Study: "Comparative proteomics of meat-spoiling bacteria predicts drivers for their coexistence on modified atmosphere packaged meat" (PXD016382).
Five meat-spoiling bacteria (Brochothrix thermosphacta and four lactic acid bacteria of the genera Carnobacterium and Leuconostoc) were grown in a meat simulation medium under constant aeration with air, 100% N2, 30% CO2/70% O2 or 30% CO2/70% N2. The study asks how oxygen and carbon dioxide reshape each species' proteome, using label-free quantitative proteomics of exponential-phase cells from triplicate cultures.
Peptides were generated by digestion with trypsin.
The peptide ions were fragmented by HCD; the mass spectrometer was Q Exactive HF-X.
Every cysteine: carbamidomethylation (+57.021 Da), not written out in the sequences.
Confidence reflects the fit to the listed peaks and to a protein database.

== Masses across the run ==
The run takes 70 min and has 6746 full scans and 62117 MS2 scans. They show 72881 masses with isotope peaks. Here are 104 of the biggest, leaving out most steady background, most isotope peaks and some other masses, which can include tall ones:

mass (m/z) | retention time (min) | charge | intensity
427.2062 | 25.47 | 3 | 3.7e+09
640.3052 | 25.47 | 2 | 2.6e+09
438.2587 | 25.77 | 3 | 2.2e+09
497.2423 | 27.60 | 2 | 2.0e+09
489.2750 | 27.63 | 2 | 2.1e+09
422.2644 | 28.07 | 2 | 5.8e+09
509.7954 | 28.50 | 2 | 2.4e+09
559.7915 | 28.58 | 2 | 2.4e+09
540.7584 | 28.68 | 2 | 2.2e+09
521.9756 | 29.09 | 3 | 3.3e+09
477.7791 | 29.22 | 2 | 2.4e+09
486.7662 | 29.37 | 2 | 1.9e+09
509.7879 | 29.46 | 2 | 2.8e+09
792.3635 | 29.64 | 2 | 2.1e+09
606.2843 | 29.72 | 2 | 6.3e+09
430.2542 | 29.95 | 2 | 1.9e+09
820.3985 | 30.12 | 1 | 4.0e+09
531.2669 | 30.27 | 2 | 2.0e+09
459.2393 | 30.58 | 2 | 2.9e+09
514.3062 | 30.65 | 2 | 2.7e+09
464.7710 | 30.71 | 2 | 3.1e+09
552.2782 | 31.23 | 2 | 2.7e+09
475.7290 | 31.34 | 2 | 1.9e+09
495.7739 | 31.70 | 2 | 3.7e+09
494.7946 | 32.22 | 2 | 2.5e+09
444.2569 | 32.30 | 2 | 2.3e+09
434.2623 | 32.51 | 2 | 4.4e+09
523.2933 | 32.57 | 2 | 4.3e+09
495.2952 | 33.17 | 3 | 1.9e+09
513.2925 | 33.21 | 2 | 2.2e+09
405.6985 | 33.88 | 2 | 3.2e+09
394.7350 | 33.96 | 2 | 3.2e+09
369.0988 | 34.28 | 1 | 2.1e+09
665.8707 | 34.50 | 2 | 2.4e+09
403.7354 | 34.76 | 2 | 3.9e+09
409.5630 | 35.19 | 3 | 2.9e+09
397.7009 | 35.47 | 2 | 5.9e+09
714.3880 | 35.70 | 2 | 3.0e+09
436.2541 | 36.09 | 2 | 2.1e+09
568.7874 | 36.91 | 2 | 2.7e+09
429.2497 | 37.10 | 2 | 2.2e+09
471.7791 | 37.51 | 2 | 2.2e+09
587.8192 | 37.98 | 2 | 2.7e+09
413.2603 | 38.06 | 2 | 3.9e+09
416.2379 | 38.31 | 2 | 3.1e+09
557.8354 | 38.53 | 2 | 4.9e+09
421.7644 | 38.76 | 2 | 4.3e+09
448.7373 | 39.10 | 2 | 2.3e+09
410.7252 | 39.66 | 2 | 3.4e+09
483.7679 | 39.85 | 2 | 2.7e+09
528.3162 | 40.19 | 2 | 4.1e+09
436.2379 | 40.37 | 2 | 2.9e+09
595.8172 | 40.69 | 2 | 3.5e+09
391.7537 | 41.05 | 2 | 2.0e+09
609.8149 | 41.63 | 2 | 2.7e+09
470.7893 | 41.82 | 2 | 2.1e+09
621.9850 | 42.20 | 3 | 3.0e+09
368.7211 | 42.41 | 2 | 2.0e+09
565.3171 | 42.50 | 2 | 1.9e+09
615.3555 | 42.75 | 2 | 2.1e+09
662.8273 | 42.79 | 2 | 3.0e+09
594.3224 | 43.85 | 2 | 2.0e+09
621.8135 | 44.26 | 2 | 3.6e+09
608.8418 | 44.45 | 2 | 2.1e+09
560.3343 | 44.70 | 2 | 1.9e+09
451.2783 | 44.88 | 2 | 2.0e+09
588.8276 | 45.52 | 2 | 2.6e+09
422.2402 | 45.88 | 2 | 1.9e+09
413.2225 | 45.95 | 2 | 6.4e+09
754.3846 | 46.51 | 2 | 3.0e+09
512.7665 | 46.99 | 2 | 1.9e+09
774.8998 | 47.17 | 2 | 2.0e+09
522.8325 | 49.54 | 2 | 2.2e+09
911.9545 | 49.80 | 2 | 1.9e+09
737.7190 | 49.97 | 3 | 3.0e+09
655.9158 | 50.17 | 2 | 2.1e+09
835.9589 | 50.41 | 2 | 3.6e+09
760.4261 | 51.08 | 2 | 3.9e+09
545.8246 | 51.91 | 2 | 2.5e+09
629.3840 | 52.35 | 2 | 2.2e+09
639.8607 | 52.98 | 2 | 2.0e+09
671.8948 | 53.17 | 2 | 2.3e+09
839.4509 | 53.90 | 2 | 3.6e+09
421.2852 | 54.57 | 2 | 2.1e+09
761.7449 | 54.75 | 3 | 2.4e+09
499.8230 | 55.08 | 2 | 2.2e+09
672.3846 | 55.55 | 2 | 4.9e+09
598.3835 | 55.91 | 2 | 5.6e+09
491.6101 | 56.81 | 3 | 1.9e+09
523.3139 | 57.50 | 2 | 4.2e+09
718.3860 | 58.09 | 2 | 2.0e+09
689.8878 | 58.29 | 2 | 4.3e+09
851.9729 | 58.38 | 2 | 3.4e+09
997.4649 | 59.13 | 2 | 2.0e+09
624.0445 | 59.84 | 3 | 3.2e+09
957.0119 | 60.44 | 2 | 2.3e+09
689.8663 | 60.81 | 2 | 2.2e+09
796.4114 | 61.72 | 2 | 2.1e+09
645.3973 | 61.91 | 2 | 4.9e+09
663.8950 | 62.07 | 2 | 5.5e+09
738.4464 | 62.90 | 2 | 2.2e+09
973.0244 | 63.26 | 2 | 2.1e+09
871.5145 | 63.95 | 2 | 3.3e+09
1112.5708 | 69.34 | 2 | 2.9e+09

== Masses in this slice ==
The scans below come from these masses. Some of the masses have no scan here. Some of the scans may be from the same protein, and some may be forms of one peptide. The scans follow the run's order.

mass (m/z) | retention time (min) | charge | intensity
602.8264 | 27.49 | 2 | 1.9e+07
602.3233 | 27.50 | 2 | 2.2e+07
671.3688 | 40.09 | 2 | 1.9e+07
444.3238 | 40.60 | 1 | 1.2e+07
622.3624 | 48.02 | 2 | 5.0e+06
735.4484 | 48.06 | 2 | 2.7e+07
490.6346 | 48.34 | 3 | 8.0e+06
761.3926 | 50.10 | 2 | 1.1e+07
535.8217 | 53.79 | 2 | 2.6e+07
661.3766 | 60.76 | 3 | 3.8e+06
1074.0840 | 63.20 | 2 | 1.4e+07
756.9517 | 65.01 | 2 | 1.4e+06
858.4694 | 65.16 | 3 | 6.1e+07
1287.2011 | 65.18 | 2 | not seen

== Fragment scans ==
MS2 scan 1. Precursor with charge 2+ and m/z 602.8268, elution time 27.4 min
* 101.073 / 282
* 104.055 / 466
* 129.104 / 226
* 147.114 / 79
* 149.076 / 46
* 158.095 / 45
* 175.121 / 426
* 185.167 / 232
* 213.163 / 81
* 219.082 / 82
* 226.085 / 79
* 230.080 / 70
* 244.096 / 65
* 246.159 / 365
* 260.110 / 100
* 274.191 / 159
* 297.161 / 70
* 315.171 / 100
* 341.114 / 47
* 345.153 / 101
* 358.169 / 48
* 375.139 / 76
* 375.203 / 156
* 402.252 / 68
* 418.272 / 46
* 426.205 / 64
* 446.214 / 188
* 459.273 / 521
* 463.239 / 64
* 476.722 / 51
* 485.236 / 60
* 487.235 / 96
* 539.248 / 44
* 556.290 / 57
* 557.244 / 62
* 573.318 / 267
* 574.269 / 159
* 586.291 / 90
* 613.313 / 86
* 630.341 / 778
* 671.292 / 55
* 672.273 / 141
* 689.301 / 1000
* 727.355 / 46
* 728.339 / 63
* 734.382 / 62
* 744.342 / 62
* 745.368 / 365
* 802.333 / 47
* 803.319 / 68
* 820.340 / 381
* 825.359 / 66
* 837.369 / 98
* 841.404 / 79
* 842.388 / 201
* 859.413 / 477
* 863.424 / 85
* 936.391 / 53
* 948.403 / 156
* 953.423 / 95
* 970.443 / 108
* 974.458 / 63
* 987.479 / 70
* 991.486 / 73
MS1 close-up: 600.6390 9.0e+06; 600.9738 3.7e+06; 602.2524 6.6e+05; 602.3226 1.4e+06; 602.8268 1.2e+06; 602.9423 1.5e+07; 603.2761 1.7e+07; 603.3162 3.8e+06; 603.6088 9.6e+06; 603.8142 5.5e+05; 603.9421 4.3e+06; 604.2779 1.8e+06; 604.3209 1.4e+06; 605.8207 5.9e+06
Fragment matches: 147.114 y1, 418.272 y4, 734.382 y7, 863.424 y8, 991.486 y9, 213.163 b2, 129.104 y1-H2O, 315.171 y6-H2O++, 974.458 y9-NH3, 487.235 y9-H2O++, 185.167 a2, 101.073 immonium Q
Sequence: IVQESNDGTIK at M+1, likely

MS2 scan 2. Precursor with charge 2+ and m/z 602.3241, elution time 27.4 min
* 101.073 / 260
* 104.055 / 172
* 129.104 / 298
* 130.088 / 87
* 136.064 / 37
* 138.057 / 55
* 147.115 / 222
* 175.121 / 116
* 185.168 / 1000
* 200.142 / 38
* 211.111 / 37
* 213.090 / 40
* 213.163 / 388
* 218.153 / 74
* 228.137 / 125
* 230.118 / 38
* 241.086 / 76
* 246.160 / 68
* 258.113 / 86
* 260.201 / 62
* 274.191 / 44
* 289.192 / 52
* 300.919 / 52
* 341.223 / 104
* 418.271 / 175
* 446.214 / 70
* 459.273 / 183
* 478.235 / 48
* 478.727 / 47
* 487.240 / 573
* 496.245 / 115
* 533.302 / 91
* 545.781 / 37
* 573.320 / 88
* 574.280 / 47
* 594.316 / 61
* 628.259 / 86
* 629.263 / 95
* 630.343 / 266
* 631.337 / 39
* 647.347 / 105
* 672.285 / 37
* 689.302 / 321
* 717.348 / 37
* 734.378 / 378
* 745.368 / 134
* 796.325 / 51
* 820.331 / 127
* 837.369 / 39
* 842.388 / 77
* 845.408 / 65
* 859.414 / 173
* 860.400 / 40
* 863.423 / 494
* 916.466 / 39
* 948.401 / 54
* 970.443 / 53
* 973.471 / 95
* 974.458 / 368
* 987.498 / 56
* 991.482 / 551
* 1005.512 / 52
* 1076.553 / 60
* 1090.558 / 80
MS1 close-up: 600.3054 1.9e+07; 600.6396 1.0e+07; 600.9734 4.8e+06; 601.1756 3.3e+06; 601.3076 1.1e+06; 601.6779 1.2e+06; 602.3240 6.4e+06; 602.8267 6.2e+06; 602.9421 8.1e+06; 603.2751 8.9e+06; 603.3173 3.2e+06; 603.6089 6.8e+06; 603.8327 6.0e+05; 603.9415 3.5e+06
Fragment matches: 147.115 y1, 260.201 y2, 418.271 y4, 533.302 y5, 647.347 y6, 734.378 y7, 863.423 y8, 991.482 y9, 496.245 y9++, 1090.558 y10, 545.781 y10++, 213.163 b2, 341.223 b3, 129.104 y1-H2O, 130.088 y1-NH3, 717.348 y7-NH3, 845.408 y8-H2O, 973.471 y9-H2O, 974.458 y9-NH3, 487.240 y9-H2O++, 185.168 a2, 200.142 internal-VQ-CO, 228.137 internal-VQ, 230.118 internal-QE-CO, 258.113 internal-QE, 101.073 immonium Q
Sequence: IVQESNDGTIK, near certain

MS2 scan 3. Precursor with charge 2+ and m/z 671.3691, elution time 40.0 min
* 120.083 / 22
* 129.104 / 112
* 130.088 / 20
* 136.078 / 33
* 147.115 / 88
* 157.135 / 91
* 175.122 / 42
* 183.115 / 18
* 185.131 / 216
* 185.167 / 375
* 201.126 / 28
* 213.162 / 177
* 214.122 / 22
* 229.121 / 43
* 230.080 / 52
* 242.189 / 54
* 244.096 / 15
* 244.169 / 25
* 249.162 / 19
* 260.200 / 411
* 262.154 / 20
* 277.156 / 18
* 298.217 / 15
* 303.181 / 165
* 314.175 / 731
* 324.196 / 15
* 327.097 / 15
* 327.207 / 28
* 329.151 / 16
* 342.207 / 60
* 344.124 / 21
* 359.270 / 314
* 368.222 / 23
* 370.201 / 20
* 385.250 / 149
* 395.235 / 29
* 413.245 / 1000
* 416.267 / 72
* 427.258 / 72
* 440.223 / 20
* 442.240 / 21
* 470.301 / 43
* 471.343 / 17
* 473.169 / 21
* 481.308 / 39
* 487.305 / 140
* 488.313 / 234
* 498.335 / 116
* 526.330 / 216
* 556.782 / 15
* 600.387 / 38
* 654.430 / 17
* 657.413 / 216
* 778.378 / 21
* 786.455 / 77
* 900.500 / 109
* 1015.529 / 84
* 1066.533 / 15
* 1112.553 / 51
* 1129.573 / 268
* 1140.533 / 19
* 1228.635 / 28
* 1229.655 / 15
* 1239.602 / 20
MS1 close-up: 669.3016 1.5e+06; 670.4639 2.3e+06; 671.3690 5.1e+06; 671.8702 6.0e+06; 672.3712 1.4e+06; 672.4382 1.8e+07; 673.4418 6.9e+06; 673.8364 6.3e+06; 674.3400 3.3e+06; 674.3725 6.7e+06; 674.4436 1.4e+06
Fragment matches: 175.122 y1, 303.181 y3, 416.267 y4, 487.305 y5, 600.387 y6, 657.413 y7, 786.455 y8, 900.500 y9, 1015.529 y10, 1129.573 y11, 1228.635 y12, 213.162 b2, 327.207 b3, 442.240 y9-NH3++, 1112.553 y11-NH3, 556.782 y11-NH3++, 185.167 a2, 298.217 internal-LAI, 329.151 internal-VND, 344.124 internal-NDN, 473.169 internal-NDNE
Sequence: IVNDNEGLAIGAR, near certain

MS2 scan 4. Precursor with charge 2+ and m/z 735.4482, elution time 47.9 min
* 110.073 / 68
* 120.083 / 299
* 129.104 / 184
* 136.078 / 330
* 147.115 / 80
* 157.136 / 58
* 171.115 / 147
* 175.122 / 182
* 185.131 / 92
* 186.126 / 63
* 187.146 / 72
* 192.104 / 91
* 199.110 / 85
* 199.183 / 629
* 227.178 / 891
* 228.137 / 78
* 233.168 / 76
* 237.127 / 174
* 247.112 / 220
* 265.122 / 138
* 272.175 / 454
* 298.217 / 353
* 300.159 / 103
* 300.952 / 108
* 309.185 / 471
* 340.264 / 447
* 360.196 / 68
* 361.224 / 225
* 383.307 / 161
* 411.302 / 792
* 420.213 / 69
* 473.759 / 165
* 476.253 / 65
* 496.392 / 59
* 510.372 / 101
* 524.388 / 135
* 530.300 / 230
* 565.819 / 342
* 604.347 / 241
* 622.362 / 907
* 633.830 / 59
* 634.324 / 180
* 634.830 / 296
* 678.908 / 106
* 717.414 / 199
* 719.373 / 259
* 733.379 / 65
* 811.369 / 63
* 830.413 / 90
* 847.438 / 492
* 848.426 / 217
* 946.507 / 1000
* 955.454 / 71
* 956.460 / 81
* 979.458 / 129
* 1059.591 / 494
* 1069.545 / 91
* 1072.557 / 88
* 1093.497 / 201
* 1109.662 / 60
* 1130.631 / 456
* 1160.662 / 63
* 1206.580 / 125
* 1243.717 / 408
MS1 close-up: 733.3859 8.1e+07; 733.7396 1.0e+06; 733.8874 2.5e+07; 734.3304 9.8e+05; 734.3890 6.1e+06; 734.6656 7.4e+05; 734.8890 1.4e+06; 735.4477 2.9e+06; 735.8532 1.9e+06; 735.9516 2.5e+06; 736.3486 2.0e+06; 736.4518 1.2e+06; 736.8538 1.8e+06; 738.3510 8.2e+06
Fragment matches: 175.122 y1, 361.224 y3, 476.253 y4, 604.347 y5, 719.373 y6, 360.196 y6++, 847.438 y7, 946.507 y8, 473.759 y8++, 1059.591 y9, 530.300 y9++, 1130.631 y10, 565.819 y10++, 1243.717 y11, 622.362 y11++, 678.908 y12++, 227.178 b2, 340.264 b3, 411.302 b4, 524.388 b5, 1109.662 b10, 830.413 y7-NH3, 199.183 a2, 383.307 a4, 496.392 a5, 157.136 internal-LA-CO, 185.131 internal-LA, 228.137 internal-VQ, 298.217 internal-ILA
Sequence: LILAIVQDKDSVR, near certain

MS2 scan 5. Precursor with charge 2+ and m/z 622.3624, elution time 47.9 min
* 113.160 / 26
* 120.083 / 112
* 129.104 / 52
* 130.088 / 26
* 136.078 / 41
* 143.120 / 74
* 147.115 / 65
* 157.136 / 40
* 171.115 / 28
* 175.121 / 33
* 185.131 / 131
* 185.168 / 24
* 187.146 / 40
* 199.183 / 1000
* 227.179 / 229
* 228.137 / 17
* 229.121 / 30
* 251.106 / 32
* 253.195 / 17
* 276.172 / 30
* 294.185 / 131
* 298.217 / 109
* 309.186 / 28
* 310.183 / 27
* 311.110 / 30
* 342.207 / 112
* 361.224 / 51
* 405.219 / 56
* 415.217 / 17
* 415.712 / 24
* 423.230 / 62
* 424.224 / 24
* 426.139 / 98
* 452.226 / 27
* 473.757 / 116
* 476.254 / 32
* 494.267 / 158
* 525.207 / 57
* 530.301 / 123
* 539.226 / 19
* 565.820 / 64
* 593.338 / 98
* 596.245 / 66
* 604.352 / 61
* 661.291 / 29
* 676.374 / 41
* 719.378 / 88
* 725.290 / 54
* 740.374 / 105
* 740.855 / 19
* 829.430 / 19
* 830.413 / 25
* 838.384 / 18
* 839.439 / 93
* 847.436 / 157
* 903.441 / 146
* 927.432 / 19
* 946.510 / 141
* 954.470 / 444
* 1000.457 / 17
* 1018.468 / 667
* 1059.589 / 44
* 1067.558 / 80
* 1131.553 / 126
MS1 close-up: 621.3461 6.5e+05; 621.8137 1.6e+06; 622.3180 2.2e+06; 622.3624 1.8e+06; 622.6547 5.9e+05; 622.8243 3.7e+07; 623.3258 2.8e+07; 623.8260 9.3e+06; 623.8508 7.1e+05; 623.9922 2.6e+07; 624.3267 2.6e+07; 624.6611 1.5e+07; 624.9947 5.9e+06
Against scan 4, this peptide measures about 226.17 Da lighter. Shared peaks include that scan's y5, y6, y7, y8, y8++, y9, y9++ and y10++. Moved by the same mass: scan 4's b4 to 185.131 (b2 here), b5 to 298.217 (b3 here).
Fragment matches: 175.121 y1, 361.224 y3, 476.254 y4, 604.352 y5, 719.378 y6, 847.436 y7, 424.224 y7++, 946.510 y8, 473.757 y8++, 1059.589 y9, 530.301 y9++, 565.820 y10++, 185.131 b2, 298.217 b3, 829.430 y7-H2O, 830.413 y7-NH3, 415.217 y7-H2O++, 415.712 y7-NH3++, 157.136 a2
Sequence: LAIVQDKDSVR, near certain

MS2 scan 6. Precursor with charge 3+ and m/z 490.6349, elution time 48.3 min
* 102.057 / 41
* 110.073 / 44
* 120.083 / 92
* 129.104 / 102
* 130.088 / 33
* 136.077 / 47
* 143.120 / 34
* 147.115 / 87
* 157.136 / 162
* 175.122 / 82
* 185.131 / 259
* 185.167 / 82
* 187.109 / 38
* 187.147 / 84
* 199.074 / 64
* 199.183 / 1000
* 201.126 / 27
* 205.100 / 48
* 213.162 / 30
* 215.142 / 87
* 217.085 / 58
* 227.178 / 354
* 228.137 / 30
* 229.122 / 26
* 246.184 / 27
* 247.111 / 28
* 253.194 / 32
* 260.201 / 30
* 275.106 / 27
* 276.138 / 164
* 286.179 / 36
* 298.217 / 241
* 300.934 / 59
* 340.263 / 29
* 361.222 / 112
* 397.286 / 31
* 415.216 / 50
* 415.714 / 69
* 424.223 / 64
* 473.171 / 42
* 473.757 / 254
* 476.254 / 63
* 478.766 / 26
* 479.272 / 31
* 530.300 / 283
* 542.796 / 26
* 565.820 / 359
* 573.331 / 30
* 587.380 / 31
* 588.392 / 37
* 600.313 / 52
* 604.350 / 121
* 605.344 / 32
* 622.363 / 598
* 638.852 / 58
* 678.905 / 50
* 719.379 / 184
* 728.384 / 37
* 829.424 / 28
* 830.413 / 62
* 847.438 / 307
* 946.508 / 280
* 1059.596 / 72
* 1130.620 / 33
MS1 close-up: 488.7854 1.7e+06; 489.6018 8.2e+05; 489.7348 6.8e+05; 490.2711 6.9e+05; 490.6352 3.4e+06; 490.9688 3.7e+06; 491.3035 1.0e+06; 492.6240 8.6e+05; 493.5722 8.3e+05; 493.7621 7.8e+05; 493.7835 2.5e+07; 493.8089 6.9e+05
Same neutral mass as scan 4, at another charge and at about the same time. The peaks in common include scan 4's y7, y8, y8++, y9, y9++, y10++, y11++ and y12++.
Fragment matches: 175.122 y1, 361.222 y3, 476.254 y4, 604.350 y5, 719.379 y6, 847.438 y7, 424.223 y7++, 946.508 y8, 473.757 y8++, 1059.596 y9, 530.300 y9++, 565.820 y10++, 622.363 y11++, 678.905 y12++, 227.178 b2, 340.263 b3, 829.424 y7-H2O, 830.413 y7-NH3, 415.216 y7-H2O++, 415.714 y7-NH3++, 199.183 a2, 157.136 internal-LA-CO, 185.131 internal-LA, 185.167 internal-IV-CO, 187.109 internal-SV, 213.162 internal-IV, 228.137 internal-VQ, 298.217 internal-ILA, 397.286 internal-LAIV
Sequence: LILAIVQDKDSVR, near certain

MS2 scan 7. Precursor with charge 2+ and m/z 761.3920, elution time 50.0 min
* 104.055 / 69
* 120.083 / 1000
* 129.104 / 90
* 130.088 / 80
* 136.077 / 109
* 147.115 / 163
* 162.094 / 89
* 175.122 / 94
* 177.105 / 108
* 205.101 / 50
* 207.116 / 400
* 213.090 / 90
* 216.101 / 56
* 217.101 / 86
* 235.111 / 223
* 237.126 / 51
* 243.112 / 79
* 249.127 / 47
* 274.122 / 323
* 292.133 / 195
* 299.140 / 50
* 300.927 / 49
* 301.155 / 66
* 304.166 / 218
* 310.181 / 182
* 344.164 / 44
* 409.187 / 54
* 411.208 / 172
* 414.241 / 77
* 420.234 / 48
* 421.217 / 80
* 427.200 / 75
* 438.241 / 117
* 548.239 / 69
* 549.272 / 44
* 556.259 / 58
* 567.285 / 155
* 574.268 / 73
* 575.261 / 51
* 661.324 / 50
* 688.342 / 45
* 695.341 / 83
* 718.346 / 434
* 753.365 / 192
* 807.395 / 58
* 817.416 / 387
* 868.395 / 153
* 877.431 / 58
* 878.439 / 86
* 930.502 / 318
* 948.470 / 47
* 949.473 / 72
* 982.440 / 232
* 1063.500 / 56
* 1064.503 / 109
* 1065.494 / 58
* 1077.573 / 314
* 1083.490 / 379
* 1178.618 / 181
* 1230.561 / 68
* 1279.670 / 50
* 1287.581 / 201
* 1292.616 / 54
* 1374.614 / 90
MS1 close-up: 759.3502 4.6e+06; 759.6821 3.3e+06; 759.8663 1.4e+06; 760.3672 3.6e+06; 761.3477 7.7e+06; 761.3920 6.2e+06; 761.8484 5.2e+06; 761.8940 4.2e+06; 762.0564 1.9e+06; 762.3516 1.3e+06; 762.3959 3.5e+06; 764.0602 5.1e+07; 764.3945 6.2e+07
Fragment matches: 175.122 y1, 304.166 y2, 548.239 y4, 661.324 y5, 718.346 y6, 817.416 y7, 930.502 y8, 1077.573 y9, 1178.618 y10, 1279.670 y11, 243.112 b3, 344.164 b4, 427.200 b5-H2O, 574.268 b6-H2O, 688.342 b7-NH3, 120.083 immonium F
Sequence: AGNTTFIVGIEDER, near certain

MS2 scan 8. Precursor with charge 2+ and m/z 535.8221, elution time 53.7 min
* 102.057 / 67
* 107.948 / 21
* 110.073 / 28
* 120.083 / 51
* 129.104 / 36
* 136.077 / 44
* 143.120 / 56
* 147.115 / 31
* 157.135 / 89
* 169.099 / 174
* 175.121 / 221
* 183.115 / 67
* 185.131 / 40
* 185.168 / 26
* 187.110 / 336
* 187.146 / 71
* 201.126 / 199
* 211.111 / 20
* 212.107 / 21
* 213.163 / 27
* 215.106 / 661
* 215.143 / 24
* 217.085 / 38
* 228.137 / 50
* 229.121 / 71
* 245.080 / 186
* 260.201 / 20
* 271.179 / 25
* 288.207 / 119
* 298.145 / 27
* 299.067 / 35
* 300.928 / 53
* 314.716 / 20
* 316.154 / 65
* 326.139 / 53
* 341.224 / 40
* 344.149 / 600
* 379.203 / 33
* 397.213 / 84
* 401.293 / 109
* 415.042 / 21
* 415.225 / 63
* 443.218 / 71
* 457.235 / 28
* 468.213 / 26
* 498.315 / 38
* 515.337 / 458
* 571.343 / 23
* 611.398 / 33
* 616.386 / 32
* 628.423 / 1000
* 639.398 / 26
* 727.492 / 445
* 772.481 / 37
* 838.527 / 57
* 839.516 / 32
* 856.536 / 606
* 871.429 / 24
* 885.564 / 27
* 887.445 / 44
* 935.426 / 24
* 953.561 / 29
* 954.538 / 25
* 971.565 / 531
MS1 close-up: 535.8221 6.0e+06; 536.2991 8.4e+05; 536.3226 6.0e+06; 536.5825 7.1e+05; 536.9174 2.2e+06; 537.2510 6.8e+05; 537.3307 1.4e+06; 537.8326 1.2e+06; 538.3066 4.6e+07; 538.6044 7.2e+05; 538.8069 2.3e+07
Fragment matches: 175.121 y1, 288.207 y2, 401.293 y3, 515.337 y4, 628.423 y5, 314.716 y5++, 727.492 y6, 856.536 y7, 971.565 y8, 215.106 b2, 344.149 b3, 443.218 b4, 271.179 y2-NH3, 498.315 y4-NH3, 611.398 y5-NH3, 838.527 y7-H2O, 839.516 y7-NH3, 953.561 y8-H2O, 954.538 y8-NH3, 326.139 b3-H2O, 187.110 a2, 316.154 a3, 415.225 a4, 185.168 internal-VL-CO, 201.126 internal-EV-CO, 211.111 internal-EV-H2O, 213.163 internal-VL, 217.085 internal-DE-CO, 228.137 internal-LN, 229.121 internal-EV, 245.080 internal-DE, 341.224 internal-LNL, 457.235 internal-DEVL, 102.057 immonium E
Sequence: VDEVLNLIR, near certain

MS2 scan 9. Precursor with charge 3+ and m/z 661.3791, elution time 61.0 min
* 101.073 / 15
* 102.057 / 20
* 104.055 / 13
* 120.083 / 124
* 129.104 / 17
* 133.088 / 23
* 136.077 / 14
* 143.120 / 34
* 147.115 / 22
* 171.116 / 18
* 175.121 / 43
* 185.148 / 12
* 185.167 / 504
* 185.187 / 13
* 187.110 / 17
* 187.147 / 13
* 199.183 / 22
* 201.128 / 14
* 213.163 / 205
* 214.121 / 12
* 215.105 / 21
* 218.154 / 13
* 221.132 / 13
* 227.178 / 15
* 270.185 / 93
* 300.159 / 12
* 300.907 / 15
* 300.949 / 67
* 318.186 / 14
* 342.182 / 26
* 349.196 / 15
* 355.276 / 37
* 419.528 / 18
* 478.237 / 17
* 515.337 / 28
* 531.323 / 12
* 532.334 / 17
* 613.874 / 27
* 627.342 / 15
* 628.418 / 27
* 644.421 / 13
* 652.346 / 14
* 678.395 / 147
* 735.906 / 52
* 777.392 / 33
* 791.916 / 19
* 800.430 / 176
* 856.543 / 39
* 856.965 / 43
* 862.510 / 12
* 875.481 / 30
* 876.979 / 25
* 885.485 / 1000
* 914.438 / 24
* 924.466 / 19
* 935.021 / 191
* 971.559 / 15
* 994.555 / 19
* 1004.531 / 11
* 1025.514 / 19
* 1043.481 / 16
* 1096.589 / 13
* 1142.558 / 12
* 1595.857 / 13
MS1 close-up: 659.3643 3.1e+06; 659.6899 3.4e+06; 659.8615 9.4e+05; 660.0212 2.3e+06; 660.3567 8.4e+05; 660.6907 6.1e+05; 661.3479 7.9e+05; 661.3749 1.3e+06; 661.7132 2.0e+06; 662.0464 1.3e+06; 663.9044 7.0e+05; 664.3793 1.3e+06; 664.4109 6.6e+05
Against scan 8, the neutral mass is about 911.49 Da heavier. The peaks in common include scan 8's y1, y4, y5, y7 and y8.
Fragment matches: 175.121 y1, 515.337 y4, 628.418 y5, 856.543 y7, 971.559 y8, 613.874 y10++, 678.395 y11++, 735.906 y12++, 800.430 y13++, 885.485 y15++, 935.021 y16++, 213.163 b2, 270.185 b3, 627.342 b6, 791.916 y13-NH3++, 876.979 y15-NH3++, 185.167 a2, 143.120 internal-GI-CO, 171.116 internal-GI, 187.110 internal-VD-CO, 199.183 internal-LI-CO, 215.105 internal-VD, 227.178 internal-LI, 300.159 internal-GIE, 102.057 immonium E
Sequence: IVGIEDERVDEVLNLIR, near certain

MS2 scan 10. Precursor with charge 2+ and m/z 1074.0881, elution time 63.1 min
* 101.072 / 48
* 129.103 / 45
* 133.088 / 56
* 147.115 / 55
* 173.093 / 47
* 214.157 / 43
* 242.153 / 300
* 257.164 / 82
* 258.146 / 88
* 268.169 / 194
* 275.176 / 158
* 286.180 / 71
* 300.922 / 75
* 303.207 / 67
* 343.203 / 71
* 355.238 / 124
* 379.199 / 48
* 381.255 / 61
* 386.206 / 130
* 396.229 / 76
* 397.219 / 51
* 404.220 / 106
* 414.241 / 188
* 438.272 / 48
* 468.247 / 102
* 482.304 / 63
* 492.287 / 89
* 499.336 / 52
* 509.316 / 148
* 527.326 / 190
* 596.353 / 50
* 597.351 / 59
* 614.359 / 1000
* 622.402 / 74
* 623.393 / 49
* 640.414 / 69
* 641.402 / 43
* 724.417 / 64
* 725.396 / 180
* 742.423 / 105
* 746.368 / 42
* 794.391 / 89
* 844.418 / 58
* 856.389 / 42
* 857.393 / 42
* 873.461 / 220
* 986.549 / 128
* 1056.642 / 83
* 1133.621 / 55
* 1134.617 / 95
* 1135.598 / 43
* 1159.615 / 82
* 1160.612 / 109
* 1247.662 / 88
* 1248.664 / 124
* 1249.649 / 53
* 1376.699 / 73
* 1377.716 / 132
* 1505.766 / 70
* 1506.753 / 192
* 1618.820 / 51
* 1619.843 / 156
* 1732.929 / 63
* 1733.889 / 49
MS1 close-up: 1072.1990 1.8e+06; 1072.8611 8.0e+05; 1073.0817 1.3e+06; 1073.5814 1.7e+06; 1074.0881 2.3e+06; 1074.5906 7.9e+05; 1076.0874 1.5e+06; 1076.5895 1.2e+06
Fragment matches: 147.115 y1, 275.176 y2, 404.220 y3, 614.359 y5, 742.423 y6, 873.461 y7, 986.549 y8, 1133.621 y9, 1247.662 y10, 1376.699 y11, 173.093 b2, 286.180 b3, 414.241 b4, 527.326 b5, 640.414 b6, 1159.615 b10, 129.103 y1-H2O, 257.164 y2-H2O, 258.146 y2-NH3, 386.206 y3-H2O, 596.353 y5-H2O, 725.396 y6-NH3, 268.169 b3-H2O, 396.229 b4-H2O, 509.316 b5-H2O, 622.402 b6-H2O, 214.157 internal-IQ-CO, 242.153 internal-IQ, 343.203 internal-TIQ, 355.238 internal-IQL, 101.072 immonium Q, 597.351 y5-H2O 13C, 1134.617 y9 13C, 1160.612 b10 13C, 1248.664 y10 13C
Sequence: ATIQLLEENFIMQPLEQK at M+2, near certain

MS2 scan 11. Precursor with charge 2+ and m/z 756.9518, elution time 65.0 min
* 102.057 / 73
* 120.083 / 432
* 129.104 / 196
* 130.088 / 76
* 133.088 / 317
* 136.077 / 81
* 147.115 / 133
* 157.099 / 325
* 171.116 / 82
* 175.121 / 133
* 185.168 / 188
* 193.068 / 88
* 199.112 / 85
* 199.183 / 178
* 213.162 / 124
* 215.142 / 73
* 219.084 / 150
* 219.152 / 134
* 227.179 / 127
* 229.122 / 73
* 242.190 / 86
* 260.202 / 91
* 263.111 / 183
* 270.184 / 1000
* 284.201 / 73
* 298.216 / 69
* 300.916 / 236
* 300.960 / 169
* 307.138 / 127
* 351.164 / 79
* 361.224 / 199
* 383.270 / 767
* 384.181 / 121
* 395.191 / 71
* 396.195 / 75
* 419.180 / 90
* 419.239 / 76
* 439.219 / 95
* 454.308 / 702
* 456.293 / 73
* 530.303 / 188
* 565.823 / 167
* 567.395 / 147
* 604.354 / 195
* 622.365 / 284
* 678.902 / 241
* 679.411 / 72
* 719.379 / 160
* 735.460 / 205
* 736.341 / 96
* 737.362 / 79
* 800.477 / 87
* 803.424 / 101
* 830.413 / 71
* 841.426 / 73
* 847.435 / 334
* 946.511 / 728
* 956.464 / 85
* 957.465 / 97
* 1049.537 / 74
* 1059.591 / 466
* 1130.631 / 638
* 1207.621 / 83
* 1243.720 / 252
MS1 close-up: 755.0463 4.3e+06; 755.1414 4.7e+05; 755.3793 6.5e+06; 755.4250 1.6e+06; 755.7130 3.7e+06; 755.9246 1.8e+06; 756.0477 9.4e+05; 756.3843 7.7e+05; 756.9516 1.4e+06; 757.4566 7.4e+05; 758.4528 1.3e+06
Against scan 6, the neutral mass is about 43.01 Da heavier. Recurring here: that scan's y6, y7, y8, y9, y9++, y10++, y11++ and y12++. Shifted by that mass: scan 6's b2 to 270.184, b3 to 383.270.
Fragment matches: 175.121 y1, 361.224 y3, 604.354 y5, 719.379 y6, 847.435 y7, 946.511 y8, 1059.591 y9, 530.303 y9++, 1130.631 y10, 565.823 y10++, 1243.720 y11, 622.365 y11++, 678.902 y12++, 157.099 b1, 270.184 b2, 383.270 b3, 454.308 b4, 567.395 b5, 830.413 y7-NH3, 129.104 a1, 242.190 a2, 185.168 internal-IV-CO, 199.183 internal-IL-CO, 213.162 internal-IV, 227.179 internal-IL, 284.201 internal-AIV, 298.216 internal-ILA
Sequence: (carb)-LILAIVQDKDSVR, very likely

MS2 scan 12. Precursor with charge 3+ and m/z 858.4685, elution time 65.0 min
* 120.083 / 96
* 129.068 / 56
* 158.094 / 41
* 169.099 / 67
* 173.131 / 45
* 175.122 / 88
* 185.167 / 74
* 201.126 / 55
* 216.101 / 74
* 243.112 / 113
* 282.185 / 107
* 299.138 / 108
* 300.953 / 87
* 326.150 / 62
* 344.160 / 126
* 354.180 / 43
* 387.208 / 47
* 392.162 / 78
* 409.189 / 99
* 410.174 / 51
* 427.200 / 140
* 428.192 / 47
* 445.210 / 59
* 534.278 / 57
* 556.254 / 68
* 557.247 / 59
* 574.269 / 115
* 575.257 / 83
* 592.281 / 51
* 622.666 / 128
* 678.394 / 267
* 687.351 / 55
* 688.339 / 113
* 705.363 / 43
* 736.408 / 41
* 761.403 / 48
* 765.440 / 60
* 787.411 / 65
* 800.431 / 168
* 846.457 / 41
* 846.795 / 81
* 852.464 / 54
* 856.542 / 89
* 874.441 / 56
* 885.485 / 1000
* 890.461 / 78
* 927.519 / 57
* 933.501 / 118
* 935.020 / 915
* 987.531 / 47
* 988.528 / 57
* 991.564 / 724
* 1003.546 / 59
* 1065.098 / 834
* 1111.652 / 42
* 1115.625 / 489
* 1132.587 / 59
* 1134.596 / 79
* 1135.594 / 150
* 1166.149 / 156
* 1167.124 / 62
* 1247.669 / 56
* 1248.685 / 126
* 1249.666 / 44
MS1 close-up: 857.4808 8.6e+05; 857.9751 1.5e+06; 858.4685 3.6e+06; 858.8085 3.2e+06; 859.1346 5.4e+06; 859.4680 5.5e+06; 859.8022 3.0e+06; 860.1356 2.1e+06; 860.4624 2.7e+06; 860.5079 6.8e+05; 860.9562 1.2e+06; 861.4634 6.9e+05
Against scan 9, this peptide measures about 591.27 Da heavier. Recurring here: scan 9's y1, y7, y11++, y13++, y15++ and y16++.
Fragment matches: 175.122 y1, 856.542 y7, 678.394 y11++, 800.431 y13++, 885.485 y15++, 935.020 y16++, 991.564 y17++, 1065.098 y18++, 1115.625 y19++, 1166.149 y20++, 129.068 b2, 243.112 b3, 344.160 b4, 445.210 b5, 592.281 b6, 705.363 b7, 158.094 y1-NH3, 326.150 b4-H2O, 427.200 b5-H2O, 574.269 b6-H2O, 575.257 b6-NH3, 687.351 b7-H2O, 688.339 b7-NH3, 787.411 b8-NH3, 1134.596 b21-H2O++, 852.464 precursor-H2O+++, 216.101 internal-NT, 120.083 immonium F
Sequence: AGNTTFIVGIEDERVDEVLNLIR, near certain
Likely also present: KDTVLEQLLAQGFEIEQVQQMK (3+, m/z 859.13): 534.278 y4, 761.403 y6, 1111.652 b10, 1132.587 y9

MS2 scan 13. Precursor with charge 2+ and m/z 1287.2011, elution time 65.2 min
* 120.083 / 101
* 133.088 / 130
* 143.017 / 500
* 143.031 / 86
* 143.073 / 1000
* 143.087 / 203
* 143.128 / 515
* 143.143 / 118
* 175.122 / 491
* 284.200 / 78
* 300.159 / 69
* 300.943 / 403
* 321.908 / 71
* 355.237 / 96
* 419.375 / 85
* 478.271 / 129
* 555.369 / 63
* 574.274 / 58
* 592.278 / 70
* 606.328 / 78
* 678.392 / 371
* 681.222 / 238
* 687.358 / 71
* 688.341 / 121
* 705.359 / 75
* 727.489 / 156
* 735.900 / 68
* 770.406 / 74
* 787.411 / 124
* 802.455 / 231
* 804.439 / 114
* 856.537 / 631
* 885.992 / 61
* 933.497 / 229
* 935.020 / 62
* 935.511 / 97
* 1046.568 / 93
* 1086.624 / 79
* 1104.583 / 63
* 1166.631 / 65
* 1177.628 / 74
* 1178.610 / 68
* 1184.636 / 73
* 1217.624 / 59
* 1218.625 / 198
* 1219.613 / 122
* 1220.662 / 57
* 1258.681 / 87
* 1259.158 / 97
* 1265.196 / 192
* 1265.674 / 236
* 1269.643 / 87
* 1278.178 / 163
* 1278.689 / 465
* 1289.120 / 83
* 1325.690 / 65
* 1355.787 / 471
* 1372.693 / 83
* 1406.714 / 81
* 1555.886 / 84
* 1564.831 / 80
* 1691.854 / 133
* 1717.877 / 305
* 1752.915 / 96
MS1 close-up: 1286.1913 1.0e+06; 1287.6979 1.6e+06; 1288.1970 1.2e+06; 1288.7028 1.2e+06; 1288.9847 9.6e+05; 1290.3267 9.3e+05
The same neutral mass as scan 12, in a different charge state and at about the same time. The peaks in common include scan 12's b6, b7, y1, y7, y11++ and y16++.
Fragment matches: 175.122 y1, 727.489 y6, 856.537 y7, 1355.787 y11, 678.392 y11++, 735.900 y12++, 935.020 y16++, 592.278 b6, 705.359 b7, 804.439 b8, 1218.625 b12, 1717.877 b16, 1752.915 y15-NH3, 574.274 b6-H2O, 687.358 b7-H2O, 688.341 b7-NH3, 787.411 b8-NH3, 1278.178 precursor-H2O++, 1278.689 precursor-NH3++, 300.159 internal-GIE, 120.083 immonium F
Sequence: AGNTTFIVGIEDERVDEVLNLIR, very likely

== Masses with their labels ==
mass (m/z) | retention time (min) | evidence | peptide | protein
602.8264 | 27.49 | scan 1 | IVQESNDGTIK at M+1 (uncertain) | rlmN, if the peptide is right
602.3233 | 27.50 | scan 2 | IVQESNDGTIK | rlmN
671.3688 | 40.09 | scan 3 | IVNDNEGLAIGAR | rlmN
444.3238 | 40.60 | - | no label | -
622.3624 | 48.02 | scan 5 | LAIVQDKDSVR | Cyclic-di-AMP receptor (A0A4R9CJ64)
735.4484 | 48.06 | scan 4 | LILAIVQDKDSVR | Cyclic-di-AMP receptor (A0A4R9CJ64)
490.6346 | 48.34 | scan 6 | LILAIVQDKDSVR | Cyclic-di-AMP receptor (A0A4R9CJ64)
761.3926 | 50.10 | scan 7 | AGNTTFIVGIEDER | Cyclic-di-AMP receptor (A0A4R9CJ64)
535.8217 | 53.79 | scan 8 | VDEVLNLIR | Cyclic-di-AMP receptor (A0A4R9CJ64)
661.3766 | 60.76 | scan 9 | IVGIEDERVDEVLNLIR | Cyclic-di-AMP receptor (A0A4R9CJ64)
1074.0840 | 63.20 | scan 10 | ATIQLLEENFIMQPLEQK at M+2 | rlmN
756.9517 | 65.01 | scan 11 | (carb)-LILAIVQDKDSVR | Cyclic-di-AMP receptor (A0A4R9CJ64)
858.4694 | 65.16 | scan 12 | AGNTTFIVGIEDERVDEVLNLIR | Cyclic-di-AMP receptor (A0A4R9CJ64)
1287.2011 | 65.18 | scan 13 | AGNTTFIVGIEDERVDEVLNLIR | Cyclic-di-AMP receptor (A0A4R9CJ64)

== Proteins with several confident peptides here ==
- Scans 2, 3 and 10: 3 peptides of Probable dual-specificity RNA methyltransferase RlmN (rlmN, A0A2R7ZUG5). These scans cover residues 51-79 and 178-190 of its 352 residues. Scan 1 may belong here too.
- Scans 4, 5, 6, 7, 8, 9, 11, 12 and 13: 6 peptides of Cyclic-di-AMP receptor (CKN69_07375, A0A4R9CJ64). These scans cover residues 3-15 and 39-61 of its 109 residues.